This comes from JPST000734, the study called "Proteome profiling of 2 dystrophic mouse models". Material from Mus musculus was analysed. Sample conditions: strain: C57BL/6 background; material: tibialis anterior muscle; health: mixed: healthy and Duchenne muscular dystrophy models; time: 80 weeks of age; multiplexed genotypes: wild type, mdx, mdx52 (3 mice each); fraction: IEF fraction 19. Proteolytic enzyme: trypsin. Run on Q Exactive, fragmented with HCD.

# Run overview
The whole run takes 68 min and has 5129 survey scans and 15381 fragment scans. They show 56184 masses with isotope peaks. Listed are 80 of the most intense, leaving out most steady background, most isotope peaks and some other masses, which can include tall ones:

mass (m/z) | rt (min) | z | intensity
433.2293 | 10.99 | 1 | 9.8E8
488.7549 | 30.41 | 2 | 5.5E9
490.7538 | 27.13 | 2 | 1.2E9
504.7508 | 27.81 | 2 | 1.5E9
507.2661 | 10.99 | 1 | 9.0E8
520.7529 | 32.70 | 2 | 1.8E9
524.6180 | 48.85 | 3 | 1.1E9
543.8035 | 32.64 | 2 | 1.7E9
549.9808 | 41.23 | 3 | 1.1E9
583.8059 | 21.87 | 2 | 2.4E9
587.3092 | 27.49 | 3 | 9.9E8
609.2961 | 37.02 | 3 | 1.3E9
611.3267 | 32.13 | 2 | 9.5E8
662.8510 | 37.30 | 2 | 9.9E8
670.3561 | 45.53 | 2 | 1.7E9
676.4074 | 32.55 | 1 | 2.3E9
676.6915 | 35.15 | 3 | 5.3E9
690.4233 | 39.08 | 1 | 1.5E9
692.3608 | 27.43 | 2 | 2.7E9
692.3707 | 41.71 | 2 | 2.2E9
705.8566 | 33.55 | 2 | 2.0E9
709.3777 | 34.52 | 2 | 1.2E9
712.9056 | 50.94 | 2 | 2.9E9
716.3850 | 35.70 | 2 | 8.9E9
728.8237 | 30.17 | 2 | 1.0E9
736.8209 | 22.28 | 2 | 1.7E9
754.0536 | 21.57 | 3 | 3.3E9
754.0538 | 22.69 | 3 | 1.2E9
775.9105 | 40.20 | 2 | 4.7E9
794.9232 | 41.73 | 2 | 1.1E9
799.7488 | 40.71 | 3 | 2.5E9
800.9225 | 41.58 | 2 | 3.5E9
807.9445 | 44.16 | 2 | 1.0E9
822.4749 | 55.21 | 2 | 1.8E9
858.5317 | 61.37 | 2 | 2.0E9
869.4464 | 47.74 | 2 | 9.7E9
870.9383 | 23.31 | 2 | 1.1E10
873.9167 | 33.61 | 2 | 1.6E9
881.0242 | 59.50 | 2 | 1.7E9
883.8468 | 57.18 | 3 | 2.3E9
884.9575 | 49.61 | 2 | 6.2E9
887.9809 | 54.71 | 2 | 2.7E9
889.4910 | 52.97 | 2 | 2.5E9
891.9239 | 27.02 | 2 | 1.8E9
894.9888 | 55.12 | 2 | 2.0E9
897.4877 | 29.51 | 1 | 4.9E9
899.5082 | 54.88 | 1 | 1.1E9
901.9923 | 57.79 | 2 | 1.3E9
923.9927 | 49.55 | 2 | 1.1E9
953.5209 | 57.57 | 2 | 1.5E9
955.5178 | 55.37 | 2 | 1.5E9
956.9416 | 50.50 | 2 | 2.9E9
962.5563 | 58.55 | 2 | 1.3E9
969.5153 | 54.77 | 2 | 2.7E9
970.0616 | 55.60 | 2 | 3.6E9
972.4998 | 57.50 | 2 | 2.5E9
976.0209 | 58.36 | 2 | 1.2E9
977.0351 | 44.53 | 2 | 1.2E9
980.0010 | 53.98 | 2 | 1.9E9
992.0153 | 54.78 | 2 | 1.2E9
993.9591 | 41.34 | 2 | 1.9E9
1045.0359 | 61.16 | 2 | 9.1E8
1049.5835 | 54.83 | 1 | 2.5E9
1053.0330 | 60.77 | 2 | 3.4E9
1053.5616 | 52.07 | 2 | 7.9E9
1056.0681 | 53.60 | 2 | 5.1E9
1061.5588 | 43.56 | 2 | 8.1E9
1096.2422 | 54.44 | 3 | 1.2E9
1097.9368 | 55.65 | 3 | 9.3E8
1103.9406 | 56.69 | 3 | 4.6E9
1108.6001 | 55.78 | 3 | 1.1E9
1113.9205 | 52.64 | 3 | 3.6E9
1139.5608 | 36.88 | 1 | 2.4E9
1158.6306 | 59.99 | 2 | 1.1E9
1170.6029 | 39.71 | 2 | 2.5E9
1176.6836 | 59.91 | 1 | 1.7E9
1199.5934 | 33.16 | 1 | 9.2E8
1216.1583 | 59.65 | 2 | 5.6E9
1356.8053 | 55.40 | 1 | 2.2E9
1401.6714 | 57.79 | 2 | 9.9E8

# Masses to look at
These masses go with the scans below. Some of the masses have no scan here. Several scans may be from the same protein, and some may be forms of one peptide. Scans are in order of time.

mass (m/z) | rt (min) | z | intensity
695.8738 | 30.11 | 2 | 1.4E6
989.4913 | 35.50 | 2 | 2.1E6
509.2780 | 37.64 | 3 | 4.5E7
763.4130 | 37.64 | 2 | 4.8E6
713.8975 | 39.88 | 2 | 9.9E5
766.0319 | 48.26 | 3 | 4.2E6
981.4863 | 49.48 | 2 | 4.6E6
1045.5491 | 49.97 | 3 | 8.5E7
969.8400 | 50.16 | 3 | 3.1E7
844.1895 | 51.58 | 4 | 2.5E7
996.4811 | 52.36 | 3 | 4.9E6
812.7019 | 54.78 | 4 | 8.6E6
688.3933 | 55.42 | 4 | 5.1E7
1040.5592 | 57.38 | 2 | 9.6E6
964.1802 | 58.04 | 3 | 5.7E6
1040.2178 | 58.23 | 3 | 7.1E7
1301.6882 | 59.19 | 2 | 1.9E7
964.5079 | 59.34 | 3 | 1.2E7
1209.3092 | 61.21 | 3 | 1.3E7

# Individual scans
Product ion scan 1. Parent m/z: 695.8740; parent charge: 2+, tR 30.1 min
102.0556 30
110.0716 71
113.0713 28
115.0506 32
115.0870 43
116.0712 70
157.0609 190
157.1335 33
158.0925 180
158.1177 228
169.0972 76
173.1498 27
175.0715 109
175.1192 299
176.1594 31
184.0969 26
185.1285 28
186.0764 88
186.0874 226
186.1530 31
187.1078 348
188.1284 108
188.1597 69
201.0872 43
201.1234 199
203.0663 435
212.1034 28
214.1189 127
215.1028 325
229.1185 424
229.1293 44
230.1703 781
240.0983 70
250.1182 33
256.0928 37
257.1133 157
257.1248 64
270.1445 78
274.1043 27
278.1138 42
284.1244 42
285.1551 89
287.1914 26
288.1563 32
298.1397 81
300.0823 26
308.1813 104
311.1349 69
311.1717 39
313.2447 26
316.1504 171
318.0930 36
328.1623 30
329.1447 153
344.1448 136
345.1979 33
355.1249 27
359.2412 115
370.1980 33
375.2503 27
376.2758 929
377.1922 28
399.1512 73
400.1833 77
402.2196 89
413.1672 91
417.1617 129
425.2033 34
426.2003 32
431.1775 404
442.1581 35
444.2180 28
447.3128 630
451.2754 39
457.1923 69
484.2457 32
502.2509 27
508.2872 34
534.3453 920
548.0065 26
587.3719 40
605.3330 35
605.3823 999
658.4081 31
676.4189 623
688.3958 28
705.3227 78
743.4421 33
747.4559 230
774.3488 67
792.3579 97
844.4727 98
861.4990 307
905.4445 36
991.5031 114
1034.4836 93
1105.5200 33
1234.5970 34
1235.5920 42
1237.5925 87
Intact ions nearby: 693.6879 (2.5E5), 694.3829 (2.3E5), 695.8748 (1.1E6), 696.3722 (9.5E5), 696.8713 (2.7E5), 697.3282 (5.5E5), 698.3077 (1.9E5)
Fragment annotation:
m/z 376.2758: y1
m/z 447.3128: y2
m/z 534.3453: y3
m/z 605.3823: y4
m/z 676.4189: y5
m/z 747.4559: y6
m/z 861.4990: y7
m/z 203.0663: b2
m/z 316.1504: b3
m/z 431.1775: b4
m/z 587.3719: y4-H2O
m/z 658.4081: y5-H2O
m/z 844.4727: y7-NH3
m/z 298.1397: b3-H2O
m/z 413.1672: b4-H2O
m/z 175.0715: a2
m/z 288.1563: a3
m/z 158.0925: internal-NA-CO
m/z 186.0874: internal-NA
m/z 187.1078: internal-DV-CO
m/z 201.1234: internal-DI-CO
m/z 214.1189: internal-VN
m/z 215.1028: internal-DV
m/z 229.1185: internal-DI
m/z 257.1248: internal-NAA
m/z 285.1551: internal-VNA
m/z 328.1623: internal-NAAA
m/z 329.1447: internal-DVN
m/z 344.1448: internal-DID
m/z 400.1833: internal-DVNA
m/z 230.1703: tag ion
Candidate: SDIDVNAAASAK(tmt), 99%
Source protein: CLIP-associating protein 1 (Clasp1, Q80TV8)

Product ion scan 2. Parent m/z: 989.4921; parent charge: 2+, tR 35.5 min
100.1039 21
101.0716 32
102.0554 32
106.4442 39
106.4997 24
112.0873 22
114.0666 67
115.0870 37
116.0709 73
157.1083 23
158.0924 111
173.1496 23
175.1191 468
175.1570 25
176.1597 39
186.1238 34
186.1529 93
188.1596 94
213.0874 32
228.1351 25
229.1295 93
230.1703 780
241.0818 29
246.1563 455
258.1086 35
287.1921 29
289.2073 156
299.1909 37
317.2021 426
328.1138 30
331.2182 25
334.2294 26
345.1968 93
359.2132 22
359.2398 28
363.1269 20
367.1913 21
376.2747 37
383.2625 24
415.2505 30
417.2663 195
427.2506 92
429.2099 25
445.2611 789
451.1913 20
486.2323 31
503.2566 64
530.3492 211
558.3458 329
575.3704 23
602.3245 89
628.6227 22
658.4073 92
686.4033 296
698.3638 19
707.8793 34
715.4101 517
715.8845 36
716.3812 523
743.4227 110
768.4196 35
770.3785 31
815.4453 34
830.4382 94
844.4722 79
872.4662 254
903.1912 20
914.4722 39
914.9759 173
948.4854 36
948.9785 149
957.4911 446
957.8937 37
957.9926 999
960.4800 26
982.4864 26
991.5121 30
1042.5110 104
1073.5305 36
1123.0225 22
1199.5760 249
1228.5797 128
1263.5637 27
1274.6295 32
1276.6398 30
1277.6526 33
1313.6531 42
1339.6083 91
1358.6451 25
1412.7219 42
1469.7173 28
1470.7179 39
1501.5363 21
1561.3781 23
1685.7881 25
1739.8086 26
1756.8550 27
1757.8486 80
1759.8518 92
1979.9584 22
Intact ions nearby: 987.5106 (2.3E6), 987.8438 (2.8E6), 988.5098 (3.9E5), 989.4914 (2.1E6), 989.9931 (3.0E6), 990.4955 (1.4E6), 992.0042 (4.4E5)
Fragment annotation:
m/z 175.1191: y1
m/z 246.1563: y2
m/z 503.2566: y4
m/z 602.3245: y5
m/z 715.4101: y6
m/z 830.4382: y7
m/z 317.2021: b1
m/z 445.2611: b2
m/z 558.3458: b3
m/z 686.4033: b4
m/z 743.4227: b5
m/z 872.4662: b6
m/z 1263.5637: b9
m/z 157.1083: y1-H2O
m/z 158.0924: y1-NH3
m/z 229.1295: y2-NH3
m/z 486.2323: y4-NH3
m/z 1042.5110: y9-CH4SO
m/z 1228.5797: y11-CH4SO
m/z 1469.7173: y13-CH4SO
m/z 427.2506: b2-H2O
m/z 1199.5760: b9-CH4SO
m/z 1358.6451: b10-H2O
m/z 289.2073: a1
m/z 417.2663: a2
m/z 530.3492: a3
m/z 658.4073: a4
m/z 844.4722: a6
m/z 957.4911: precursor-CH4SO 2+
m/z 228.1351: internal-VQ
m/z 258.1086: internal-QE
m/z 101.0716: immonium Q
m/z 102.0554: immonium E
m/z 112.0873: immonium R-NH3
m/z 230.1703: tag ion
m/z 957.9926: precursor-CH4SO 2+ 13C
m/z 1470.7179: y13-CH4SO 13C
Candidate: (tmt)-SQIQGEM(ox)EDIVQEAR, 99%
Source protein: Myosin-4 (Myh4, Q5SX39) (or a close relative)

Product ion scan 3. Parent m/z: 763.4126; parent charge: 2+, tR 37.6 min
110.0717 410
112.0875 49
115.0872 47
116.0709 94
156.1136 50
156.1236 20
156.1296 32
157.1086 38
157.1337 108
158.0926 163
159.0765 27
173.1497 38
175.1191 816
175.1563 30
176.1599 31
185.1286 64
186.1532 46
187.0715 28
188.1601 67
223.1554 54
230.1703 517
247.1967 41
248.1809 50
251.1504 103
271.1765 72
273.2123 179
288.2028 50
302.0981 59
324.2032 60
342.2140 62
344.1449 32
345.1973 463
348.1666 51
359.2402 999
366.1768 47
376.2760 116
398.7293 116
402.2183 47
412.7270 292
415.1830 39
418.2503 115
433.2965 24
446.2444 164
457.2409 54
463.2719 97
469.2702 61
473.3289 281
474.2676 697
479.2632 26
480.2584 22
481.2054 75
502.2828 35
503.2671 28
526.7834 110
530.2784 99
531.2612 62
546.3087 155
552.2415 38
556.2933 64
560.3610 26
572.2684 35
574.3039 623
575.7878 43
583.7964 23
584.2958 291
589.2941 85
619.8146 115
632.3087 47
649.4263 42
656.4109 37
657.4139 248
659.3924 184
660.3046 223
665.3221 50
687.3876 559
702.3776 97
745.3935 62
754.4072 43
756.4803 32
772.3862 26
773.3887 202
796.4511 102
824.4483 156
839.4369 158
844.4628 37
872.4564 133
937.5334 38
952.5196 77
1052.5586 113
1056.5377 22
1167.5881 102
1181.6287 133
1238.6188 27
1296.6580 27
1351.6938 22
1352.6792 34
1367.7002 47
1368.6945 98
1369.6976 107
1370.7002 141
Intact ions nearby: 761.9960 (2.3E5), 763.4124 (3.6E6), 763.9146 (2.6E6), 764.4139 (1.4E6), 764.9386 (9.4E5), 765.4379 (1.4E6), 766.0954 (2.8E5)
Fragment annotation:
m/z 175.1191: y1
m/z 288.2028: y2
m/z 359.2402: y3
m/z 474.2676: y4
m/z 589.2941: y5
m/z 702.3776: y6
m/z 839.4369: y7
m/z 952.5196: y8
m/z 1181.6287: y10
m/z 345.1973: b1
m/z 446.2444: b2
m/z 574.3039: b3
m/z 687.3876: b4
m/z 824.4483: b5
m/z 412.7270: b5 2+
m/z 937.5334: b6
m/z 469.2702: b6 2+
m/z 1052.5586: b7
m/z 526.7834: b7 2+
m/z 1167.5881: b8
m/z 584.2958: b8 2+
m/z 1238.6188: b9
m/z 619.8146: b9 2+
m/z 1351.6938: b10
m/z 157.1086: y1-H2O
m/z 158.0926: y1-NH3
m/z 271.1765: y2-NH3
m/z 342.2140: y3-NH3
m/z 457.2409: y4-NH3
m/z 572.2684: y5-NH3
m/z 556.2933: b3-H2O
m/z 575.7878: b8-NH3 2+
m/z 418.2503: a2
m/z 546.3087: a3
m/z 659.3924: a4
m/z 796.4511: a5
m/z 754.4072: precursor-H2O 2+
m/z 157.1337: internal-AL-CO
m/z 159.0765: internal-DA-CO
m/z 185.1286: internal-AL
m/z 187.0715: internal-DA
m/z 223.1554: internal-LH-CO
m/z 251.1504: internal-LH
m/z 302.0981: internal-DDA
m/z 344.1449: internal-LDD
m/z 366.1768: internal-HLD
m/z 415.1830: internal-LDDA
m/z 479.2632: internal-LHLD
m/z 480.2584: internal-TQLH
m/z 481.2054: internal-HLDD
m/z 110.0717: immonium H
m/z 112.0875: immonium R-NH3
m/z 230.1703: tag ion
Candidate: (tmt)-DTQLHLDDALR, 99%
Source protein: Myosin-4 (Myh4, Q5SX39) (or a close relative)

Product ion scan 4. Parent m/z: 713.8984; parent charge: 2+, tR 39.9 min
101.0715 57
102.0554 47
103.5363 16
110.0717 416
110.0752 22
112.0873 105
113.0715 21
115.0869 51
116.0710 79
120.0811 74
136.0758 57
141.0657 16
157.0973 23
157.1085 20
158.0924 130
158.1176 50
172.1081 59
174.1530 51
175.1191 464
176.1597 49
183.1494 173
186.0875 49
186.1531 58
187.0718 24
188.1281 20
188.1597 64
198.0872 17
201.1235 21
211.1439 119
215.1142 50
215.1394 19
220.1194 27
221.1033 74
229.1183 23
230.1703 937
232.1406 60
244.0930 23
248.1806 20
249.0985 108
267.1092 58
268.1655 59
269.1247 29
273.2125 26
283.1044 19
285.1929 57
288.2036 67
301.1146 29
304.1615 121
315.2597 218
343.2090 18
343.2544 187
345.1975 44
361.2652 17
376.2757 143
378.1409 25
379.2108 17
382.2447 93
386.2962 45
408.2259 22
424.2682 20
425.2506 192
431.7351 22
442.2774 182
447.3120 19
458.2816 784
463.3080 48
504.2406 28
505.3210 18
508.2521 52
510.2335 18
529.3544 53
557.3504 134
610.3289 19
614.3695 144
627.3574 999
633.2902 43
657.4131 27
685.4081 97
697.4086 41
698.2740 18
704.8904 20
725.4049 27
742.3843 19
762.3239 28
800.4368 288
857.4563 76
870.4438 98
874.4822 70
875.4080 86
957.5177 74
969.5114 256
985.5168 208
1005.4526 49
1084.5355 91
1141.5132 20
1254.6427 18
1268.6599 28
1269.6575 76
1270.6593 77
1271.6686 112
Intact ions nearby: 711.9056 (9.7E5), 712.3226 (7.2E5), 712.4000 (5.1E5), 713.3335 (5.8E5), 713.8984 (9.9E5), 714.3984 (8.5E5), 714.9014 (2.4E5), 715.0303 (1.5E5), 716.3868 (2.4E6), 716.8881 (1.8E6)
Fragment annotation:
m/z 175.1191: y1
m/z 232.1406: y2
m/z 442.2774: y4
m/z 627.3574: y6
m/z 742.3843: y7
m/z 870.4438: y9
m/z 969.5114: y10
m/z 1084.5355: y11
m/z 343.2544: b1
m/z 458.2816: b2
m/z 557.3504: b3
m/z 614.3695: b4
m/z 685.4081: b5
m/z 800.4368: b6
m/z 857.4563: b7
m/z 985.5168: b8
m/z 157.1085: y1-H2O
m/z 158.0924: y1-NH3
m/z 215.1142: y2-NH3
m/z 424.2682: y4-H2O
m/z 425.2506: y4-NH3
m/z 610.3289: y6-NH3
m/z 315.2597: a1
m/z 529.3544: a3
m/z 657.4131: a5
m/z 957.5177: a8
m/z 704.8904: precursor-H2O 2+
m/z 157.0973: internal-VG
m/z 183.1494: internal-PL-CO
m/z 186.0875: internal-GQ
m/z 187.0718: internal-AD
m/z 211.1439: internal-PL
m/z 244.0930: internal-GAD
m/z 268.1655: internal-PLG
m/z 301.1146: internal-DGQ
m/z 101.0715: immonium Q
m/z 112.0873: immonium R-NH3
m/z 230.1703: tag ion
Candidate: (tmt)-LDVGADGQPLGR, 99%
Source protein: Peptidyl-prolyl cis-trans isomerase F, mitochondrial (Ppif, Q99KR7)

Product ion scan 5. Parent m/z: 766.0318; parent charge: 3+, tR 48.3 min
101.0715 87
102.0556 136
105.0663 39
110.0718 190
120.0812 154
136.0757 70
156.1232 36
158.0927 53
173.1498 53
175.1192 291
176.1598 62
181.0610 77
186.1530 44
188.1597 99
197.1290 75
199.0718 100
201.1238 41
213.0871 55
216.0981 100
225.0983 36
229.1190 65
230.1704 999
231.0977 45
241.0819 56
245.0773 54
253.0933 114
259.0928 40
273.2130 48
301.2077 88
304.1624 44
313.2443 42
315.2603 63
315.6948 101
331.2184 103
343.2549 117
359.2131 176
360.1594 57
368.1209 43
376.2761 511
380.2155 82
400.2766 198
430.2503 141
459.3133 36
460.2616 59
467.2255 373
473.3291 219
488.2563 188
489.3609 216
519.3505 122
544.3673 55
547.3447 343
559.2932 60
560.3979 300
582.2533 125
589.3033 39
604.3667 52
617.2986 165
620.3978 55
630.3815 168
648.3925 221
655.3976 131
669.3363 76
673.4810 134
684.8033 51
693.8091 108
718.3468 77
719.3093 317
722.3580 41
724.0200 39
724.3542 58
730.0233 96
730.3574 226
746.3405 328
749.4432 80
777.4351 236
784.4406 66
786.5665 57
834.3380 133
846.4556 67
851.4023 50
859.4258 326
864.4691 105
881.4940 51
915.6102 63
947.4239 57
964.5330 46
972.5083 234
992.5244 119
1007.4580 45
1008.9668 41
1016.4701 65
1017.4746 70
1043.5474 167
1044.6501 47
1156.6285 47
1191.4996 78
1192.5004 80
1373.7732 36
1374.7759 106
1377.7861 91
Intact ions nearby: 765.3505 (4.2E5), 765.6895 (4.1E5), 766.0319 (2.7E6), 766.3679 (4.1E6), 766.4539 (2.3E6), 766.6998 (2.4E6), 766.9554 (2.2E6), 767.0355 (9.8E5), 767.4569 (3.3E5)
Fragment annotation:
m/z 175.1192: y1
m/z 304.1624: y2
m/z 467.2255: y3
m/z 582.2533: y4
m/z 719.3093: y5
m/z 360.1594: y5 2+
m/z 834.3380: y6
m/z 947.4239: y7
m/z 1191.4996: y9
m/z 343.2549: b1
m/z 400.2766: b2
m/z 547.3447: b3
m/z 648.3925: b4
m/z 777.4351: b5
m/z 864.4691: b6
m/z 992.5244: b7
m/z 158.0927: y1-NH3
m/z 630.3815: b4-H2O
m/z 846.4556: b6-H2O
m/z 315.2603: a1
m/z 519.3505: a3
m/z 620.3978: a4
m/z 749.4432: a5
m/z 964.5330: a7
m/z 368.1209: internal-DHD
m/z 101.0715: immonium Q
m/z 102.0556: immonium E
m/z 110.0718: immonium H
m/z 120.0812: immonium F
m/z 136.0757: immonium Y
m/z 230.1704: tag ion
m/z 1192.5004: y9 13C
Candidate: (tmt)-LGFTESQIDEIDHDYER, 90%
Source protein: Receptor-interacting serine/threonine-protein kinase 1 (Ripk1, Q60855)
Further peaks fit a co-eluting peptide: (tmt)-EEEELIALK(tmt), charge 2, m/z 766.45; its peaks: y1 376.2761, b2 488.2563, y2 489.3609, y3 560.3979, b3 617.2986, y4 673.4810, b4 746.3405, y5 786.5665, b5 859.4258, y6 915.6102, b6 972.5083, b7 1043.5474, y7 1044.6501, b8 1156.6285

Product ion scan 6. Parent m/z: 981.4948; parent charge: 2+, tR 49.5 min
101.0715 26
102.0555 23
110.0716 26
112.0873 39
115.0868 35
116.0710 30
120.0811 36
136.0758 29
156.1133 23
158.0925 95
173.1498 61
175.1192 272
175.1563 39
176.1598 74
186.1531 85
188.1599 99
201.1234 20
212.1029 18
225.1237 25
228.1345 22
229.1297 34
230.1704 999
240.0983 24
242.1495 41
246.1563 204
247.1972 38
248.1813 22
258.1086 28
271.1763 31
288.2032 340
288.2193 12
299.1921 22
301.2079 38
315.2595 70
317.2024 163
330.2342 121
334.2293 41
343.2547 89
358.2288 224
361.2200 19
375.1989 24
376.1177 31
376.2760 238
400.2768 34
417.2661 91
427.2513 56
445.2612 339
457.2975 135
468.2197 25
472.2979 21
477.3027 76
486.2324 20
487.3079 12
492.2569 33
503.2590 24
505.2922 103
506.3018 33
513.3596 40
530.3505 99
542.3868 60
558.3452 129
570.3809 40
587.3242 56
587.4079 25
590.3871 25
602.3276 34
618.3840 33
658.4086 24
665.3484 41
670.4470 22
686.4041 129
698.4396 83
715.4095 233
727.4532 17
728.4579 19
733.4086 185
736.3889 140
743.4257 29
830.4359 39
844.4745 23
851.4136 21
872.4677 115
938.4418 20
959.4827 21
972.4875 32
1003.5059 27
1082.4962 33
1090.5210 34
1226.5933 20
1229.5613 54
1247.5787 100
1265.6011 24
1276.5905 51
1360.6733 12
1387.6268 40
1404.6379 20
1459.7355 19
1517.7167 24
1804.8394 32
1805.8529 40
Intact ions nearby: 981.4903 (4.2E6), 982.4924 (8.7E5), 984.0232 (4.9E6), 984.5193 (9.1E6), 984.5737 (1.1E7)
Against scan 2, the neutral mass is about 15.99 Da lighter. The peaks in common include scan 2's b5, b6, y1, y2, y4, y5, y6 and y7. Shifted by that mass: scan 2's b9 to 1247.5787.
Fragment annotation:
m/z 175.1192: y1
m/z 246.1563: y2
m/z 375.1989: y3
m/z 503.2590: y4
m/z 602.3276: y5
m/z 715.4095: y6
m/z 830.4359: y7
m/z 959.4827: y8
m/z 1090.5210: y9
m/z 1276.5905: y11
m/z 1404.6379: y12
m/z 1517.7167: y13
m/z 317.2024: b1
m/z 445.2612: b2
m/z 558.3452: b3
m/z 686.4041: b4
m/z 743.4257: b5
m/z 872.4677: b6
m/z 1003.5059: b7
m/z 1247.5787: b9
m/z 1360.6733: b10
m/z 1459.7355: b11
m/z 158.0925: y1-NH3
m/z 229.1297: y2-NH3
m/z 486.2324: y4-NH3
m/z 1387.6268: y12-NH3
m/z 427.2513: b2-H2O
m/z 1229.5613: b9-H2O
m/z 417.2661: a2
m/z 530.3505: a3
m/z 658.4086: a4
m/z 844.4745: a6
m/z 972.4875: precursor-H2O 2+
m/z 376.1177: internal-MED
m/z 101.0715: immonium Q
m/z 102.0555: immonium E
m/z 112.0873: immonium R-NH3
m/z 230.1704: tag ion
Candidate: (tmt)-SQIQGEMEDIVQEAR, 99%
Source protein: Myosin-4 (Myh4, Q5SX39) (or a close relative)

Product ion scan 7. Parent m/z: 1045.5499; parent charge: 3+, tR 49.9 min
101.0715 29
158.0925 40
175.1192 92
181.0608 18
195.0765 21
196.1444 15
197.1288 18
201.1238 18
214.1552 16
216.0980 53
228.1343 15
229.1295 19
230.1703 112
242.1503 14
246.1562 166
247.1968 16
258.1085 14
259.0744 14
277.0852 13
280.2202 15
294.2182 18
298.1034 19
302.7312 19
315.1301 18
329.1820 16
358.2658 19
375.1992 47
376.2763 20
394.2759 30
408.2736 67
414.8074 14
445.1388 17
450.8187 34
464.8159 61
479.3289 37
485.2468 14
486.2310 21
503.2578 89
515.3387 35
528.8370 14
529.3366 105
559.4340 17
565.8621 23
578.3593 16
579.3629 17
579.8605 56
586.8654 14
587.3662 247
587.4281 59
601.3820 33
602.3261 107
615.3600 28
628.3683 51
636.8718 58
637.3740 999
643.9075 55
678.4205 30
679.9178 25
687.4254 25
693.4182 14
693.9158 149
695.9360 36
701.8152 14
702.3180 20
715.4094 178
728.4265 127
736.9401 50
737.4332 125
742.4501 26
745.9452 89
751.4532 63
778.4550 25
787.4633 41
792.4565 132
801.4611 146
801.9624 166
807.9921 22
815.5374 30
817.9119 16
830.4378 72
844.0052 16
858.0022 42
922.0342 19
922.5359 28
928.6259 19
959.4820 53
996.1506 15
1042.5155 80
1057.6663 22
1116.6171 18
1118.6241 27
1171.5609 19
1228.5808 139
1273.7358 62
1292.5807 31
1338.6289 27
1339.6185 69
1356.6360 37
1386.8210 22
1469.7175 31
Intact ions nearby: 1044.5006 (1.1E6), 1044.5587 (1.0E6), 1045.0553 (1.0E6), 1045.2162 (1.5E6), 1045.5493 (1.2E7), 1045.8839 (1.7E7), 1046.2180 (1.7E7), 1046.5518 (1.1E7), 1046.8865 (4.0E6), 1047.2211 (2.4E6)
Against scan 2, this peptide measures about 1156.66 Da heavier. Shared peaks include that scan's y1, y2, y4, y5, y6 and y7.
Fragment annotation:
m/z 175.1192: y1
m/z 246.1562: y2
m/z 375.1992: y3
m/z 503.2578: y4
m/z 602.3261: y5
m/z 715.4094: y6
m/z 830.4378: y7
m/z 959.4820: y8
m/z 1292.5807: y11
m/z 587.4281: b1
m/z 294.2182: b1 2+
m/z 815.5374: b2
m/z 408.2736: b2 2+
m/z 928.6259: b3
m/z 464.8159: b3 2+
m/z 1057.6663: b4
m/z 529.3366: b4 2+
m/z 579.8605: b5 2+
m/z 1273.7358: b6
m/z 637.3740: b6 2+
m/z 1386.8210: b7
m/z 693.9158: b7 2+
m/z 737.4332: b8 2+
m/z 801.4611: b9 2+
m/z 858.0022: b10 2+
m/z 922.0342: b11 2+
m/z 158.0925: y1-NH3
m/z 229.1295: y2-NH3
m/z 485.2468: y4-H2O
m/z 486.2310: y4-NH3
m/z 1042.5155: y9-CH4SO
m/z 1171.5609: y10-CH4SO
m/z 1228.5808: y11-CH4SO
m/z 1356.6360: y12-CH4SO
m/z 701.8152: y12-H2O 2+
m/z 1469.7175: y13-CH4SO
m/z 628.3683: b6-H2O 2+
m/z 728.4265: b8-H2O 2+
m/z 792.4565: b9-H2O 2+
m/z 559.4340: a1
m/z 201.1238: internal-IS
m/z 214.1552: internal-QI-CO
m/z 216.0980: internal-SQ
m/z 228.1343: internal-VQ
m/z 242.1503: internal-QI
m/z 258.1085: internal-QE
m/z 259.0744: internal-EM(ox)-H2O
m/z 277.0852: internal-EM(ox)
m/z 315.1301: internal-QGE
m/z 329.1820: internal-ISQ
m/z 101.0715: immonium Q
m/z 230.1703: tag ion
m/z 702.3180: y12-H2O 2+ 13C
m/z 801.9624: b9 2+ 13C
m/z 922.5359: b11 2+ 13C
Candidate: (tmt)-K(tmt)K(succ)LETDISQIQGEM(ox)EDIVQEAR, 85%
Source protein: Myosin-4 (Myh4, Q5SX39) (or a close relative)

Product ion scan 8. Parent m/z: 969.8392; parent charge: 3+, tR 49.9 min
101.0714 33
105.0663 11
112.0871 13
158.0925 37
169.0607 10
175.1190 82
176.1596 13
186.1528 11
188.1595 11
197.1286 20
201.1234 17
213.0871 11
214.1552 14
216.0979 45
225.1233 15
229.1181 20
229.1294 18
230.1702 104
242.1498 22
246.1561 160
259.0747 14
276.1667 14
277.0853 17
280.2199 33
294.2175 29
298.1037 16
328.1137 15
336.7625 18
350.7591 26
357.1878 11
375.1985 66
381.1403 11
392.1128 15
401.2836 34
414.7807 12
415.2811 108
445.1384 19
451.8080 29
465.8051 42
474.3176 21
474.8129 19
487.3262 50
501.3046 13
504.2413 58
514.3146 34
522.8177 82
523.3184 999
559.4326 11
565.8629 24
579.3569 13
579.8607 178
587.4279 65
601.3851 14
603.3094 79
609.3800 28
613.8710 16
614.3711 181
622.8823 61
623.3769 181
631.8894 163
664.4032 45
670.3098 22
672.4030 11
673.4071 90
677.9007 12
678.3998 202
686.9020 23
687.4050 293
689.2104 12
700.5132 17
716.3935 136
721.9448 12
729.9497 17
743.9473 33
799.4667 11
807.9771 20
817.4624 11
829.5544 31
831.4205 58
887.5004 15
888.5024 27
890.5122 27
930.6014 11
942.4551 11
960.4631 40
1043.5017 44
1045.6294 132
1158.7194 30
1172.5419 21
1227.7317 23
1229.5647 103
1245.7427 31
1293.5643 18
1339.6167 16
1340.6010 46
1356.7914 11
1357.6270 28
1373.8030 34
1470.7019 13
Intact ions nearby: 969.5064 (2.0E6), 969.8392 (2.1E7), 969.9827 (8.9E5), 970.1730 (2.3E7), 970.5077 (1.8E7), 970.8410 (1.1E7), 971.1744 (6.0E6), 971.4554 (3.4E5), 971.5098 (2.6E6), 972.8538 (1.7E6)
Against scan 7, this peptide measures about 227.13 Da lighter. The peaks in common include that scan's b1, b1 2+, y1, y2 and y3. Moved by the same mass: scan 7's y7 to 603.3094 (y5 here).
Fragment annotation:
m/z 175.1190: y1
m/z 246.1561: y2
m/z 375.1985: y3
m/z 504.2413: y4
m/z 603.3094: y5
m/z 716.3935: y6
m/z 831.4205: y7
m/z 960.4631: y8
m/z 1293.5643: y11
m/z 587.4279: b1
m/z 294.2175: b1 2+
m/z 700.5132: b2
m/z 350.7591: b2 2+
m/z 829.5544: b3
m/z 415.2811: b3 2+
m/z 930.6014: b4
m/z 465.8051: b4 2+
m/z 1045.6294: b5
m/z 523.3184: b5 2+
m/z 1158.7194: b6
m/z 579.8607: b6 2+
m/z 1245.7427: b7
m/z 623.3769: b7 2+
m/z 1373.8030: b8
m/z 687.4050: b8 2+
m/z 743.9473: b9 2+
m/z 807.9771: b10 2+
m/z 158.0925: y1-NH3
m/z 229.1294: y2-NH3
m/z 357.1878: y3-H2O
m/z 942.4551: y8-H2O
m/z 1043.5017: y9-CH4SO
m/z 1172.5419: y10-CH4SO
m/z 1229.5647: y11-CH4SO
m/z 1357.6270: y12-CH4SO
m/z 1470.7019: y13-CH4SO
m/z 514.3146: b5-H2O 2+
m/z 1227.7317: b7-H2O
m/z 614.3711: b7-H2O 2+
m/z 678.3998: b8-H2O 2+
m/z 799.4667: b10-NH3 2+
m/z 559.4326: a1
m/z 201.1234: internal-IS
m/z 214.1552: internal-QI-CO
m/z 216.0979: internal-SQ
m/z 229.1181: internal-DI
m/z 242.1498: internal-QI
m/z 259.0747: internal-EM(ox)-H2O
m/z 277.0853: internal-EM(ox)
m/z 392.1128: internal-M(ox)ED
m/z 101.0714: immonium Q
m/z 112.0871: immonium R-NH3
m/z 230.1702: tag ion
Candidate: (tmt)-K(tmt)LETDISQIQGEM(ox)EDIVQ(deam)EAR, 99%
Source protein: Myosin-4 (Myh4, Q5SX39) (or a close relative)

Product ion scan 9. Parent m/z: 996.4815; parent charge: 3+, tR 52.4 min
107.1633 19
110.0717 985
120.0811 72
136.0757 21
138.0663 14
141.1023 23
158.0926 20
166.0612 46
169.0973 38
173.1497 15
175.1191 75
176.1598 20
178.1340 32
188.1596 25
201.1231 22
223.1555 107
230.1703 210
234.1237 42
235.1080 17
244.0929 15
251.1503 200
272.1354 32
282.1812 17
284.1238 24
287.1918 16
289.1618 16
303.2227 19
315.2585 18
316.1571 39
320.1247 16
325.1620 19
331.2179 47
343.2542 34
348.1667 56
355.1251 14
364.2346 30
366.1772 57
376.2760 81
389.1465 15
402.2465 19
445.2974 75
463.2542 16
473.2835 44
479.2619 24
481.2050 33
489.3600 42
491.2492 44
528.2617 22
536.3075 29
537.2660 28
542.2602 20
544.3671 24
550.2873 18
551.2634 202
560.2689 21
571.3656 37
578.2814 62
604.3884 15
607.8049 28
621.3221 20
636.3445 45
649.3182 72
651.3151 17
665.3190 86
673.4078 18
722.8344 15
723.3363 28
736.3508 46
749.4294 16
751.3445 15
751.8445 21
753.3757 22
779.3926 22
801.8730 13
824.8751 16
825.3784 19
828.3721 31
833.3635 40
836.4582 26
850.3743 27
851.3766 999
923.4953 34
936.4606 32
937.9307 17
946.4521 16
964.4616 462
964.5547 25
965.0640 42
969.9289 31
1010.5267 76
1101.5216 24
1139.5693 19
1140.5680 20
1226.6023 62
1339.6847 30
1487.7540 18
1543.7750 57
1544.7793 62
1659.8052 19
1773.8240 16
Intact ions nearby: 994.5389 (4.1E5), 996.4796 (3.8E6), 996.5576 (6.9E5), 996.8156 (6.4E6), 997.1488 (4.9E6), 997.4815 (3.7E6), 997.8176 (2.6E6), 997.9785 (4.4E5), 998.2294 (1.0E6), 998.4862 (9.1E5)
Fragment annotation:
m/z 175.1191: y1
m/z 289.1618: y2
m/z 402.2465: y3
m/z 473.2835: y4
m/z 636.3445: y5
m/z 749.4294: y6
m/z 836.4582: y7
m/z 923.4953: y8
m/z 1010.5267: y9
m/z 1139.5693: y10
m/z 1226.6023: y11
m/z 1339.6847: y12
m/z 1543.7750: y14
m/z 1773.8240: y16
m/z 331.2179: b1
m/z 491.2492: b2
m/z 578.2814: b3
m/z 649.3182: b4
m/z 736.3508: b5
m/z 851.3766: b6
m/z 964.4616: b7
m/z 1101.5216: b8
m/z 551.2634: b8 2+
m/z 607.8049: b9 2+
m/z 665.3190: b10 2+
m/z 722.8344: b11 2+
m/z 751.3445: b12 2+
m/z 824.8751: b13 2+
m/z 158.0926: y1-NH3
m/z 272.1354: y2-NH3
m/z 560.2689: b3-H2O
m/z 833.3635: b6-H2O
m/z 946.4521: b7-H2O
m/z 542.2602: b8-H2O 2+
m/z 303.2227: a1
m/z 463.2542: a2
m/z 550.2873: a3
m/z 621.3221: a4
m/z 936.4606: a7
m/z 201.1231: internal-LS
m/z 223.1555: internal-IH-CO
m/z 235.1080: internal-YA
m/z 251.1503: internal-IH
m/z 320.1247: internal-N(deam)GF
m/z 364.2346: internal-IHI
m/z 366.1772: internal-DIH
m/z 479.2619: internal-DIHI
m/z 481.2050: internal-HIDN(deam)
m/z 110.0717: immonium H
m/z 120.0811: immonium F
m/z 136.0757: immonium Y
m/z 230.1703: tag ion
m/z 751.8445: b12 2+ 13C
m/z 825.3784: b13 2+ 13C
m/z 1140.5680: y10 13C
m/z 1544.7793: y14 13C
Candidate: (tmt)-TC(cam)SASDIHIDN(deam)GFLSESSSIYALNR, 99%
Source protein: Complement factor H (Cfh, P06909)

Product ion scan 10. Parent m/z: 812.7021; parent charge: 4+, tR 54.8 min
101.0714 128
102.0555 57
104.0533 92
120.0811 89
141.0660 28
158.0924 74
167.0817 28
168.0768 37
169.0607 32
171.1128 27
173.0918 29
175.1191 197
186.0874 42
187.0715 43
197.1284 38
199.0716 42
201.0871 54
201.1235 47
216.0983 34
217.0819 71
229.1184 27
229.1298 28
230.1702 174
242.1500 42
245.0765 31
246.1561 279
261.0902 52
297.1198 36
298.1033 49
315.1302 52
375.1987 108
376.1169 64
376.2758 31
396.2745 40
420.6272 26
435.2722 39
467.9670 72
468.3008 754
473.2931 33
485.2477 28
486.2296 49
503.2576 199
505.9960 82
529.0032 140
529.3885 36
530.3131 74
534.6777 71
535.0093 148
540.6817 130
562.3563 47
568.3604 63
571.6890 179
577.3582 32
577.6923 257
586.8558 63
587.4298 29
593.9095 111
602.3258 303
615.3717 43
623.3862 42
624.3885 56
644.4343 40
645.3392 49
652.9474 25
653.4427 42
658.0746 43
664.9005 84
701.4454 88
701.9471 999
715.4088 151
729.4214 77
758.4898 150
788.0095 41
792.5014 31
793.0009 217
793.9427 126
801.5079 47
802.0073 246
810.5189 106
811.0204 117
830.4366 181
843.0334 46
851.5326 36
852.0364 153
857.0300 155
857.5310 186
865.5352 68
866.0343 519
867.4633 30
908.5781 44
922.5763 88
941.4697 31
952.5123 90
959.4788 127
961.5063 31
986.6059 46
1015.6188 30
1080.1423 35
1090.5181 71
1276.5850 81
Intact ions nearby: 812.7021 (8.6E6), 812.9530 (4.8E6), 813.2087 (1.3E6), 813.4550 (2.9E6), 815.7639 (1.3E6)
Relative to scan 6, this peptide measures about 1285.80 Da heavier. The peaks in common include that scan's y3, y4, y5, y6, y7, y8, y9 and y11.
Fragment annotation:
m/z 175.1191: y1
m/z 246.1561: y2
m/z 375.1987: y3
m/z 503.2576: y4
m/z 602.3258: y5
m/z 715.4088: y6
m/z 830.4366: y7
m/z 959.4788: y8
m/z 1090.5181: y9
m/z 1276.5850: y11
m/z 587.4298: b1
m/z 529.3885: b3 2+
m/z 593.9095: b4 2+
m/z 396.2745: b4 3+
m/z 644.4343: b5 2+
m/z 701.9471: b6 2+
m/z 468.3008: b6 3+
m/z 758.4898: b7 2+
m/z 505.9960: b7 3+
m/z 802.0073: b8 2+
m/z 535.0093: b8 3+
m/z 866.0343: b9 2+
m/z 577.6923: b9 3+
m/z 922.5763: b10 2+
m/z 986.6059: b11 2+
m/z 658.0746: b11 3+
m/z 158.0924: y1-NH3
m/z 229.1298: y2-NH3
m/z 485.2477: y4-H2O
m/z 486.2296: y4-NH3
m/z 941.4697: y8-H2O
m/z 793.0009: b8-H2O 2+
m/z 857.0300: b9-H2O 2+
m/z 169.0607: internal-GE-H2O
m/z 173.0918: internal-EA-CO
m/z 186.0874: internal-QG
m/z 187.0715: internal-GE
m/z 199.0716: internal-TD-H2O
m/z 201.0871: internal-EA
m/z 201.1235: internal-IS
m/z 216.0983: internal-SQ
m/z 217.0819: internal-TD
m/z 229.1184: internal-DI
m/z 242.1500: internal-QI
m/z 245.0765: internal-ED
m/z 261.0902: internal-EM
m/z 297.1198: internal-QGE-H2O
m/z 315.1302: internal-QGE
m/z 376.1169: internal-MED
m/z 101.0714: immonium Q
m/z 102.0555: immonium E
m/z 104.0533: immonium M
m/z 230.1702: tag ion
m/z 857.5310: b9-H2O 2+ 13C
Candidate: (tmt)-K(tmt)K(tmt)LETDISQIQGEMEDIVQEAR, 99%
Source protein: Myosin-4 (Myh4, Q5SX39) (or a close relative)

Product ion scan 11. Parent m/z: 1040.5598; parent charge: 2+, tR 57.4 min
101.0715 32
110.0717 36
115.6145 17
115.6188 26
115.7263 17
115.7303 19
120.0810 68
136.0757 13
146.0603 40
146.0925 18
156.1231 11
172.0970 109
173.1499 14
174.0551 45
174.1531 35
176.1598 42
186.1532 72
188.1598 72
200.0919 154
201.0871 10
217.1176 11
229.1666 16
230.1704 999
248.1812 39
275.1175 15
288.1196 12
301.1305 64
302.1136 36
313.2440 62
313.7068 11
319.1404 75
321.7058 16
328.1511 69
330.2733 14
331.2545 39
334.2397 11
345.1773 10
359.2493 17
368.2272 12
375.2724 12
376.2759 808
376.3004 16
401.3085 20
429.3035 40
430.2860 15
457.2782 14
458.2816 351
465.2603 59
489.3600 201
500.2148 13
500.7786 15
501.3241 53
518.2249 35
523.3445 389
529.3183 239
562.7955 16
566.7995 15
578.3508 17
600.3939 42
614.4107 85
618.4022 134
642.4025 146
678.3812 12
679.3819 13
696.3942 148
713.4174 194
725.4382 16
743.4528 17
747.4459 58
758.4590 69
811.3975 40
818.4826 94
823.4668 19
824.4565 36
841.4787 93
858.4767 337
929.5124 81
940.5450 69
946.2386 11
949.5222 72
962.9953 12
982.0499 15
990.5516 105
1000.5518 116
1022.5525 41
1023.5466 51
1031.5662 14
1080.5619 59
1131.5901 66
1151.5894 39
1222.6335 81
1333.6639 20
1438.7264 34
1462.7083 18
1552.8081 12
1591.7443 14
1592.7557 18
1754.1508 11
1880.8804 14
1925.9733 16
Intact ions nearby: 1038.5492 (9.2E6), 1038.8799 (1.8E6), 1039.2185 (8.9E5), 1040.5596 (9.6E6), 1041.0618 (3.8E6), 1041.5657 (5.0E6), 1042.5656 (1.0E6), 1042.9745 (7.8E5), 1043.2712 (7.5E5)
Fragment annotation:
m/z 376.2759: y1
m/z 489.3600: y2
m/z 618.4022: y3
m/z 747.4459: y4
m/z 818.4826: y5
m/z 949.5222: y6
m/z 1080.5619: y7
m/z 1151.5894: y8
m/z 1222.6335: y9
m/z 458.2816: b1
m/z 529.3183: b2
m/z 642.4025: b3
m/z 743.4528: b4
m/z 858.4767: b5
m/z 929.5124: b6
m/z 1000.5518: b7
m/z 500.7786: b7 2+
m/z 1131.5901: b8
m/z 1333.6639: b10
m/z 1462.7083: b11
m/z 1591.7443: b12
m/z 359.2493: y1-NH3
m/z 600.3939: y3-H2O
m/z 725.4382: b4-H2O
m/z 430.2860: a1
m/z 501.3241: a2
m/z 614.4107: a3
m/z 201.0871: internal-AE
m/z 288.1196: internal-TDA
m/z 230.1704: tag ion
m/z 1592.7557: b12 13C
Candidate: (tmt)-K(succ)AITDAAMMAEELK(tmt), 90%
Source protein: Myosin-4 (Myh4, Q5SX39) (or a close relative)

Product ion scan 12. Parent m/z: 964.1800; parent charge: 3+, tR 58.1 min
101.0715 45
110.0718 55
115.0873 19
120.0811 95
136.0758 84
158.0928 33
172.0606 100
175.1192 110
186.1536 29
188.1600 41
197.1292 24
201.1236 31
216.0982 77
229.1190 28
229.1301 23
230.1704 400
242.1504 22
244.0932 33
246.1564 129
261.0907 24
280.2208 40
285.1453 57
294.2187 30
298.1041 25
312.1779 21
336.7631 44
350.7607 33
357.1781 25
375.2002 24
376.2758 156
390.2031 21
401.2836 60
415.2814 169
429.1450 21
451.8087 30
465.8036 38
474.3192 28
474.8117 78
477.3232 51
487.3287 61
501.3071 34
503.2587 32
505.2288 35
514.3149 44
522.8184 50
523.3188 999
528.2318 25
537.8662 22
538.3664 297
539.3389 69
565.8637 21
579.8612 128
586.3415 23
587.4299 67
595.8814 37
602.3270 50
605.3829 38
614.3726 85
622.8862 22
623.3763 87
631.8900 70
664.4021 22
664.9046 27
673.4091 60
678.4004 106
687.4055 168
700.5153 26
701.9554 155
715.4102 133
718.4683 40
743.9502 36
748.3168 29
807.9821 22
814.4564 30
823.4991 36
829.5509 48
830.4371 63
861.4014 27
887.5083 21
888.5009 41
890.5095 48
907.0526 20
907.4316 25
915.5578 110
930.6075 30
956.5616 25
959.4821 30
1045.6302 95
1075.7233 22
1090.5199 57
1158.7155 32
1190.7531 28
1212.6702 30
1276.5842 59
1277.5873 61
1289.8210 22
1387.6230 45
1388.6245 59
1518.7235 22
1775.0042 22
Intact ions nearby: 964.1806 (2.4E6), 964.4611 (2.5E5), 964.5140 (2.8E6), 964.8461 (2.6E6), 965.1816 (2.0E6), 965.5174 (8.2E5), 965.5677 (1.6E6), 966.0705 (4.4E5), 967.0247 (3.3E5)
Compared with scan 10, this peptide measures about 357.26 Da lighter. Recurring here: scan 10's y3, y4, y5, y6, y7, y8, y9 and y11. Shifted by that mass, divided by the ion's charge: scan 10's b3 2+ to 350.7607 (b2 2+ here), b4 2+ to 415.2814 (b3 2+ here), b5 2+ to 465.8036 (b4 2+ here), b6 2+ to 523.3188 (b5 2+ here), b7 2+ to 579.8612 (b6 2+ here).
Fragment annotation:
m/z 175.1192: y1
m/z 246.1564: y2
m/z 375.2002: y3
m/z 503.2587: y4
m/z 602.3270: y5
m/z 715.4102: y6
m/z 830.4371: y7
m/z 959.4821: y8
m/z 1090.5199: y9
m/z 1276.5842: y11
m/z 587.4299: b1
m/z 294.2187: b1 2+
m/z 700.5153: b2
m/z 350.7607: b2 2+
m/z 829.5509: b3
m/z 415.2814: b3 2+
m/z 930.6075: b4
m/z 465.8036: b4 2+
m/z 1045.6302: b5
m/z 523.3188: b5 2+
m/z 1158.7155: b6
m/z 579.8612: b6 2+
m/z 623.3763: b7 2+
m/z 687.4055: b8 2+
m/z 743.9502: b9 2+
m/z 807.9821: b10 2+
m/z 158.0928: y1-NH3
m/z 229.1301: y2-NH3
m/z 1387.6230: y12-NH3
m/z 514.3149: b5-H2O 2+
m/z 614.3726: b7-H2O 2+
m/z 678.4004: b8-H2O 2+
m/z 201.1236: internal-IS
m/z 216.0982: internal-SQ
m/z 229.1190: internal-DI
m/z 242.1504: internal-QI
m/z 261.0907: internal-EM
m/z 357.1781: internal-VQE
m/z 101.0715: immonium Q
m/z 230.1704: tag ion
m/z 1277.5873: y11 13C
m/z 1388.6245: y12-NH3 13C
Candidate: (tmt)-K(tmt)LETDISQIQGEMEDIVQEAR, 99%
Source protein: Myosin-4 (Myh4, Q5SX39) (or a close relative)

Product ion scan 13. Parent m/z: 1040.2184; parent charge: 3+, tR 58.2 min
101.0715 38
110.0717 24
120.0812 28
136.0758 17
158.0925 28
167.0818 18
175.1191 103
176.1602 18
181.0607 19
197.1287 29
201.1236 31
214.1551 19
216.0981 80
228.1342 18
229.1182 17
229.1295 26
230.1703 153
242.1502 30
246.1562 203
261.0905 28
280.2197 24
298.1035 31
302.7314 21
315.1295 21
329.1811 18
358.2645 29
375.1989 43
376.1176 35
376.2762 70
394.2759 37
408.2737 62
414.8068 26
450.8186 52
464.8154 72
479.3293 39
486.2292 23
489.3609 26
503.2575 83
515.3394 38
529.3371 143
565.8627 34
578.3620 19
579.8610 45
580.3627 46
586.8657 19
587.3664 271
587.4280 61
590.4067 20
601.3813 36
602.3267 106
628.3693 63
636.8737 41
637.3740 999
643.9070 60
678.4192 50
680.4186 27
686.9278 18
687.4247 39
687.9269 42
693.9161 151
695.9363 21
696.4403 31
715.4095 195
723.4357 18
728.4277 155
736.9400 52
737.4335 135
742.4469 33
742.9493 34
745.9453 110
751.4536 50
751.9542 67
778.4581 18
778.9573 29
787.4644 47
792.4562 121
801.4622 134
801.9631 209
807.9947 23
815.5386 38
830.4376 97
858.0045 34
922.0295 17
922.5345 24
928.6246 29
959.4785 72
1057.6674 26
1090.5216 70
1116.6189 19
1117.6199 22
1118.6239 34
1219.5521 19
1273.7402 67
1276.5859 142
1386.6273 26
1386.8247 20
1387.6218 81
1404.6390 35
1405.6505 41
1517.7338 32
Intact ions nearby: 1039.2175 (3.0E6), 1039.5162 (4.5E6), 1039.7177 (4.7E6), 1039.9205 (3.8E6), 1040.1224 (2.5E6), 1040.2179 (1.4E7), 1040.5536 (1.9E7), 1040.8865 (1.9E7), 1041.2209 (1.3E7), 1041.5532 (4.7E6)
Against scan 7, the neutral mass is about 15.99 Da lighter. Shared peaks include that scan's y1, y2, y3, y4, y5, y6, y7 and y8. Shifted by that mass: that scan's y11 to 1276.5859.
Fragment annotation:
m/z 175.1191: y1
m/z 246.1562: y2
m/z 375.1989: y3
m/z 503.2575: y4
m/z 602.3267: y5
m/z 715.4095: y6
m/z 830.4376: y7
m/z 959.4785: y8
m/z 1090.5216: y9
m/z 1219.5521: y10
m/z 1276.5859: y11
m/z 1404.6390: y12
m/z 1517.7338: y13
m/z 587.4280: b1
m/z 815.5386: b2
m/z 408.2737: b2 2+
m/z 928.6246: b3
m/z 464.8154: b3 2+
m/z 1057.6674: b4
m/z 529.3371: b4 2+
m/z 579.8610: b5 2+
m/z 1273.7402: b6
m/z 637.3740: b6 2+
m/z 1386.8247: b7
m/z 693.9161: b7 2+
m/z 737.4335: b8 2+
m/z 801.4622: b9 2+
m/z 858.0045: b10 2+
m/z 922.0295: b11 2+
m/z 158.0925: y1-NH3
m/z 229.1295: y2-NH3
m/z 486.2292: y4-NH3
m/z 1386.6273: y12-H2O
m/z 1387.6218: y12-NH3
m/z 628.3693: b6-H2O 2+
m/z 728.4277: b8-H2O 2+
m/z 792.4562: b9-H2O 2+
m/z 201.1236: internal-IS
m/z 214.1551: internal-QI-CO
m/z 216.0981: internal-SQ
m/z 228.1342: internal-VQ
m/z 229.1182: internal-DI
m/z 242.1502: internal-QI
m/z 261.0905: internal-EM
m/z 315.1295: internal-QGE
m/z 329.1811: internal-ISQ
m/z 376.1176: internal-MED
m/z 101.0715: immonium Q
m/z 230.1703: tag ion
m/z 580.3627: b5 2+ 13C
m/z 801.9631: b9 2+ 13C
m/z 922.5345: b11 2+ 13C
m/z 1405.6505: y12 13C
Candidate: (tmt)-K(tmt)K(succ)LETDISQIQGEMEDIVQEAR, 90%
Source protein: Myosin-4 (Myh4, Q5SX39) (or a close relative)

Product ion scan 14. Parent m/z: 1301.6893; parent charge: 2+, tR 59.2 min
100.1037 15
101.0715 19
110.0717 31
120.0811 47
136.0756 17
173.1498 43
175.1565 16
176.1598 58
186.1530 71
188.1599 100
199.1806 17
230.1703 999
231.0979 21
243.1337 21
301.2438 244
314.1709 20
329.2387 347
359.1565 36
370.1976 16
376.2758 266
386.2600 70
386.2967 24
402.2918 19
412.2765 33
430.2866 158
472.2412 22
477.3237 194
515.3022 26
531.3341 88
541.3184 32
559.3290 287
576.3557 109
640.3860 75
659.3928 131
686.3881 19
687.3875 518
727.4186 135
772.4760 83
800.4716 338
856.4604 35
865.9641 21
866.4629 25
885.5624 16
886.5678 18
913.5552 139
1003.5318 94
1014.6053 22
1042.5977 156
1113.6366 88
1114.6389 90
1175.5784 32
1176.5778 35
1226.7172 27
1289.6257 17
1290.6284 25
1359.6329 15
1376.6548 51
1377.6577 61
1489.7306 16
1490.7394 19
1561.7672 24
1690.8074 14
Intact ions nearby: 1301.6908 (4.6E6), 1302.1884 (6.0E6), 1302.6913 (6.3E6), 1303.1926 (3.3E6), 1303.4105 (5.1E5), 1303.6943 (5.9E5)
Fragment annotation:
m/z 376.2758: y1
m/z 477.3237: y2
m/z 640.3860: y3
m/z 727.4186: y4
m/z 856.4604: y5
m/z 1003.5318: y6
m/z 1175.5784: y8
m/z 1289.6257: y9
m/z 1376.6548: y10
m/z 1489.7306: y11
m/z 329.2387: b1
m/z 430.2866: b2
m/z 559.3290: b3
m/z 687.3875: b4
m/z 800.4716: b5
m/z 913.5552: b6
m/z 1042.5977: b7
m/z 1113.6366: b8
m/z 1226.7172: b9
m/z 1359.6329: y10-NH3
m/z 412.2765: b2-H2O
m/z 541.3184: b3-H2O
m/z 301.2438: a1
m/z 402.2918: a2
m/z 531.3341: a3
m/z 659.3928: a4
m/z 772.4760: a5
m/z 885.5624: a6
m/z 1014.6053: a7
m/z 231.0979: internal-TE
m/z 243.1337: internal-IE
m/z 314.1709: internal-IEA
m/z 359.1565: internal-TEQ
m/z 472.2412: internal-TEQL
m/z 101.0715: immonium Q
m/z 120.0811: immonium F
m/z 136.0756: immonium Y
m/z 230.1703: tag ion
m/z 886.5678: a6 13C
m/z 1114.6389: b8 13C
m/z 1176.5778: y8 13C
m/z 1290.6284: y9 13C
m/z 1377.6577: y10 13C
m/z 1490.7394: y11 13C
Candidate: (tmt)-VTEQLIEAISNGDFESYTK(tmt), 99%
Source protein: Calcium/calmodulin-dependent protein kinase type II subunit alpha (Camk2a, P11798)

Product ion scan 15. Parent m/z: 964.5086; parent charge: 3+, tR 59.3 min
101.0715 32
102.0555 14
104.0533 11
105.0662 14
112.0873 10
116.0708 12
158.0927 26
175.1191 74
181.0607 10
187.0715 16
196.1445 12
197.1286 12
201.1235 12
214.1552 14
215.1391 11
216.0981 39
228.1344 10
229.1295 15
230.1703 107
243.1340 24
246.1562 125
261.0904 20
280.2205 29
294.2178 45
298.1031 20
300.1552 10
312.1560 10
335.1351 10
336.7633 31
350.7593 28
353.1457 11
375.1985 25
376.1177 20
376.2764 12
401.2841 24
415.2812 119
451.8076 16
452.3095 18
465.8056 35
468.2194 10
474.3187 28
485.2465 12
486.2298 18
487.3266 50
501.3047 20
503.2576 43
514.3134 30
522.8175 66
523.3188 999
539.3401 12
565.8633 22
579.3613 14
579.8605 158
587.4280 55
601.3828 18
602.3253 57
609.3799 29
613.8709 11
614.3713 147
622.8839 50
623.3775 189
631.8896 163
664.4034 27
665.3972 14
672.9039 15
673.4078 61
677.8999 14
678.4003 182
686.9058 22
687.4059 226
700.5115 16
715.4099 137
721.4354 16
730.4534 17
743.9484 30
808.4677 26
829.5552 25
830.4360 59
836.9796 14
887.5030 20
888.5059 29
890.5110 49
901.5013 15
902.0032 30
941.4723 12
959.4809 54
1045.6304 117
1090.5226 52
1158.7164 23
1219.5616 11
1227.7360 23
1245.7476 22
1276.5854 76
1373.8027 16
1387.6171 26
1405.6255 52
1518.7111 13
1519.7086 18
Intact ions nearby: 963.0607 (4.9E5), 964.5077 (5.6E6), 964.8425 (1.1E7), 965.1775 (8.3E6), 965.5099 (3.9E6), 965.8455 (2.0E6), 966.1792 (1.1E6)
Against scan 12, the neutral mass is about 0.99 Da heavier. The peaks in common include that scan's y3, y4, y5, y6, y7, y8, y9 and y11. Moved by the same mass, divided by the ion's charge: that scan's b10 2+ to 808.4677.
Fragment annotation:
m/z 175.1191: y1
m/z 246.1562: y2
m/z 375.1985: y3
m/z 503.2576: y4
m/z 602.3253: y5
m/z 715.4099: y6
m/z 830.4360: y7
m/z 959.4809: y8
m/z 1090.5226: y9
m/z 1219.5616: y10
m/z 1276.5854: y11
m/z 1405.6255: y12
m/z 1518.7111: y13
m/z 587.4280: b1
m/z 294.2178: b1 2+
m/z 700.5115: b2
m/z 350.7593: b2 2+
m/z 829.5552: b3
m/z 415.2812: b3 2+
m/z 465.8056: b4 2+
m/z 1045.6304: b5
m/z 523.3188: b5 2+
m/z 1158.7164: b6
m/z 579.8605: b6 2+
m/z 1245.7476: b7
m/z 623.3775: b7 2+
m/z 1373.8027: b8
m/z 687.4059: b8 2+
m/z 743.9484: b9 2+
m/z 808.4677: b10 2+
m/z 836.9796: b11 2+
m/z 901.5013: b12 2+
m/z 158.0927: y1-NH3
m/z 229.1295: y2-NH3
m/z 485.2465: y4-H2O
m/z 486.2298: y4-NH3
m/z 941.4723: y8-H2O
m/z 1387.6171: y12-H2O
m/z 514.3134: b5-H2O 2+
m/z 1227.7360: b7-H2O
m/z 614.3713: b7-H2O 2+
m/z 678.4003: b8-H2O 2+
m/z 187.0715: internal-Q(deam)G
m/z 201.1235: internal-IS
m/z 215.1391: internal-LE-CO
m/z 216.0981: internal-SQ
m/z 228.1344: internal-VQ
m/z 243.1340: internal-LE
m/z 261.0904: internal-EM
m/z 300.1552: internal-IQ(deam)G
m/z 376.1177: internal-MED
m/z 101.0715: immonium Q
m/z 102.0555: immonium E
m/z 104.0533: immonium M
m/z 112.0873: immonium R-NH3
m/z 230.1703: tag ion
m/z 902.0032: b12 2+ 13C
m/z 1519.7086: y13 13C
Candidate: (tmt)-K(tmt)LETDISQIQ(deam)GEMEDIVQEAR, 99%
Source protein: Myosin-4 (Myh4, Q5SX39) (or a close relative)

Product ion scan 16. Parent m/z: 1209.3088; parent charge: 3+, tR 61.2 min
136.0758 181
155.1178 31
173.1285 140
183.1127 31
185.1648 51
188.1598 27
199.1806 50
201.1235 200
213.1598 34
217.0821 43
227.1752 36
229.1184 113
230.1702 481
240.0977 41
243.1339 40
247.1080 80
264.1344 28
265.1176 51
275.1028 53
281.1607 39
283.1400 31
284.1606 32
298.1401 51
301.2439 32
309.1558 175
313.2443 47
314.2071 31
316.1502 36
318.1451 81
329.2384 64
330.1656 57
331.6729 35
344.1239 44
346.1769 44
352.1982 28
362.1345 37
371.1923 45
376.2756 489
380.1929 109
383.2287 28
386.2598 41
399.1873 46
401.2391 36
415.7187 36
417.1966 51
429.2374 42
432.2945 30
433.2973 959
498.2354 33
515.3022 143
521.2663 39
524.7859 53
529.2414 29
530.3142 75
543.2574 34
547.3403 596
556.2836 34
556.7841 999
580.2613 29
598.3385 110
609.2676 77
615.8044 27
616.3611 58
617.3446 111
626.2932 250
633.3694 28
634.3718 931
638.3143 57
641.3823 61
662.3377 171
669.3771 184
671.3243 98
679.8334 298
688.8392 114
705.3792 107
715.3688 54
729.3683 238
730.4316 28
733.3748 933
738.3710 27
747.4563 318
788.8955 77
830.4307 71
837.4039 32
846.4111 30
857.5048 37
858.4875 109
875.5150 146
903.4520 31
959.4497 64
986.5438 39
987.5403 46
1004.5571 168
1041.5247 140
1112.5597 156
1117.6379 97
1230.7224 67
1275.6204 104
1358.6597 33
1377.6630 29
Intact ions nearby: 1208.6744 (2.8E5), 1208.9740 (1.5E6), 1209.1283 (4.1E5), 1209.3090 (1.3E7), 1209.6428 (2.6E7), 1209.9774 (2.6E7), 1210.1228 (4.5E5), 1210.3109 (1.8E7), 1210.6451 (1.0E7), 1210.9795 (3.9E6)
Fragment annotation:
m/z 376.2756: y1
m/z 433.2973: y2
m/z 547.3403: y3
m/z 634.3718: y4
m/z 747.4563: y5
m/z 875.5150: y6
m/z 1004.5571: y7
m/z 1117.6379: y8
m/z 1230.7224: y9
m/z 329.2384: b1
m/z 386.2598: b2
m/z 515.3022: b3
m/z 662.3377: b4
m/z 733.3748: b5
m/z 830.4307: b6
m/z 1041.5247: b8
m/z 1112.5597: b9
m/z 1275.6204: b10
m/z 530.3142: y3-NH3
m/z 616.3611: y4-H2O
m/z 617.3446: y4-NH3
m/z 730.4316: y5-NH3
m/z 857.5048: y6-H2O
m/z 858.4875: y6-NH3
m/z 986.5438: y7-H2O
m/z 598.3385: b4-CH4SO
m/z 669.3771: b5-CH4SO
m/z 715.3688: b5-H2O
m/z 1358.6597: b11-H2O
m/z 301.2439: a1
m/z 705.3792: a5
m/z 173.1285: internal-TV-CO
m/z 183.1127: internal-TV-H2O
m/z 185.1648: internal-LV-CO
m/z 199.1806: internal-II-CO
m/z 201.1235: internal-TV
m/z 213.1598: internal-LV
m/z 217.0821: internal-TD
m/z 227.1752: internal-II
m/z 229.1184: internal-DL
m/z 243.1339: internal-IE
m/z 247.1080: internal-YT-H2O
m/z 265.1176: internal-YT
m/z 283.1400: internal-PNA
m/z 298.1401: internal-VTD-H2O
m/z 309.1558: internal-PPN
m/z 314.2071: internal-SII
m/z 316.1502: internal-VTD
m/z 330.1656: internal-TDL
m/z 371.1923: internal-IEQ
m/z 380.1929: internal-APPN
m/z 417.1966: internal-TVTD
m/z 429.2374: internal-VTDL
m/z 543.2574: internal-PPNAY
m/z 136.0758: immonium Y
m/z 230.1702: tag ion
m/z 987.5403: y7-H2O 13C
Candidate: (tmt)-VGEM(ox)APPNAYTVTDLVEYSIIIEQLSNGK(tmt), 99%
Source protein: Dolichyl-diphosphooligosaccharide--protein glycosyltransferase 48 kDa subunit (Ddost, O54734)

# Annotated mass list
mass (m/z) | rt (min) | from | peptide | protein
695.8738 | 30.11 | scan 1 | SDIDVNAAASAK(tmt) | Clasp1
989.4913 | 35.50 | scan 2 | (tmt)-SQIQGEM(ox)EDIVQEAR | Myh4 (or a close relative)
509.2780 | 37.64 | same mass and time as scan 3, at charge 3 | (tmt)-DTQLHLDDALR | Myh4 (or a close relative)
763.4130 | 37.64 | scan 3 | (tmt)-DTQLHLDDALR | Myh4 (or a close relative)
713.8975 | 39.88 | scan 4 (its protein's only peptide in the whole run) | (tmt)-LDVGADGQPLGR | Ppif (rests on one peptide)
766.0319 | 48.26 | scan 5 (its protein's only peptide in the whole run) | (tmt)-LGFTESQIDEIDHDYER | Ripk1 (rests on one peptide)
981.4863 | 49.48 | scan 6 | (tmt)-SQIQGEMEDIVQEAR | Myh4 (or a close relative)
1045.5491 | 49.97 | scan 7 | (tmt)-K(tmt)K(succ)LETDISQIQGEM(ox)EDIVQEAR | Myh4 (or a close relative)
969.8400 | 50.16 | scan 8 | (tmt)-K(tmt)LETDISQIQGEM(ox)EDIVQ(deam)EAR | Myh4 (or a close relative)
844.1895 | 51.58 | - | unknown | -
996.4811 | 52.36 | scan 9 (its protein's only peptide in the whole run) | (tmt)-TC(cam)SASDIHIDN(deam)GFLSESSSIYALNR | Cfh (rests on one peptide)
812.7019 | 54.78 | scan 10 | (tmt)-K(tmt)K(tmt)LETDISQIQGEMEDIVQEAR | Myh4 (or a close relative)
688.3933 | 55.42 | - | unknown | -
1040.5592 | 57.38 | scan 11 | (tmt)-K(succ)AITDAAMMAEELK(tmt) | Myh4 (or a close relative)
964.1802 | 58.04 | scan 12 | (tmt)-K(tmt)LETDISQIQGEMEDIVQEAR | Myh4 (or a close relative)
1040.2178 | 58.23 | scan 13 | (tmt)-K(tmt)K(succ)LETDISQIQGEMEDIVQEAR | Myh4 (or a close relative)
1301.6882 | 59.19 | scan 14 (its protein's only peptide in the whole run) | (tmt)-VTEQLIEAISNGDFESYTK(tmt) | Camk2a (rests on one peptide)
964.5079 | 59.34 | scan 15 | (tmt)-K(tmt)LETDISQIQ(deam)GEMEDIVQEAR | Myh4 (or a close relative)
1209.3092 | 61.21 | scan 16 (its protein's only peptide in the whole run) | (tmt)-VGEM(ox)APPNAYTVTDLVEYSIIIEQLSNGK(tmt) | Ddost (rests on one peptide)

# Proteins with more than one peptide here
- Scans 2, 3, 6, 7, 8, 10, 11, 12, 13 and 15: 5 peptides of Myosin-4 (Myh4, Q5SX39). These scans cover residues 1656-1666, 1732-1753 and 1761-1774 of its 1939 residues. Each could also come from a close relative.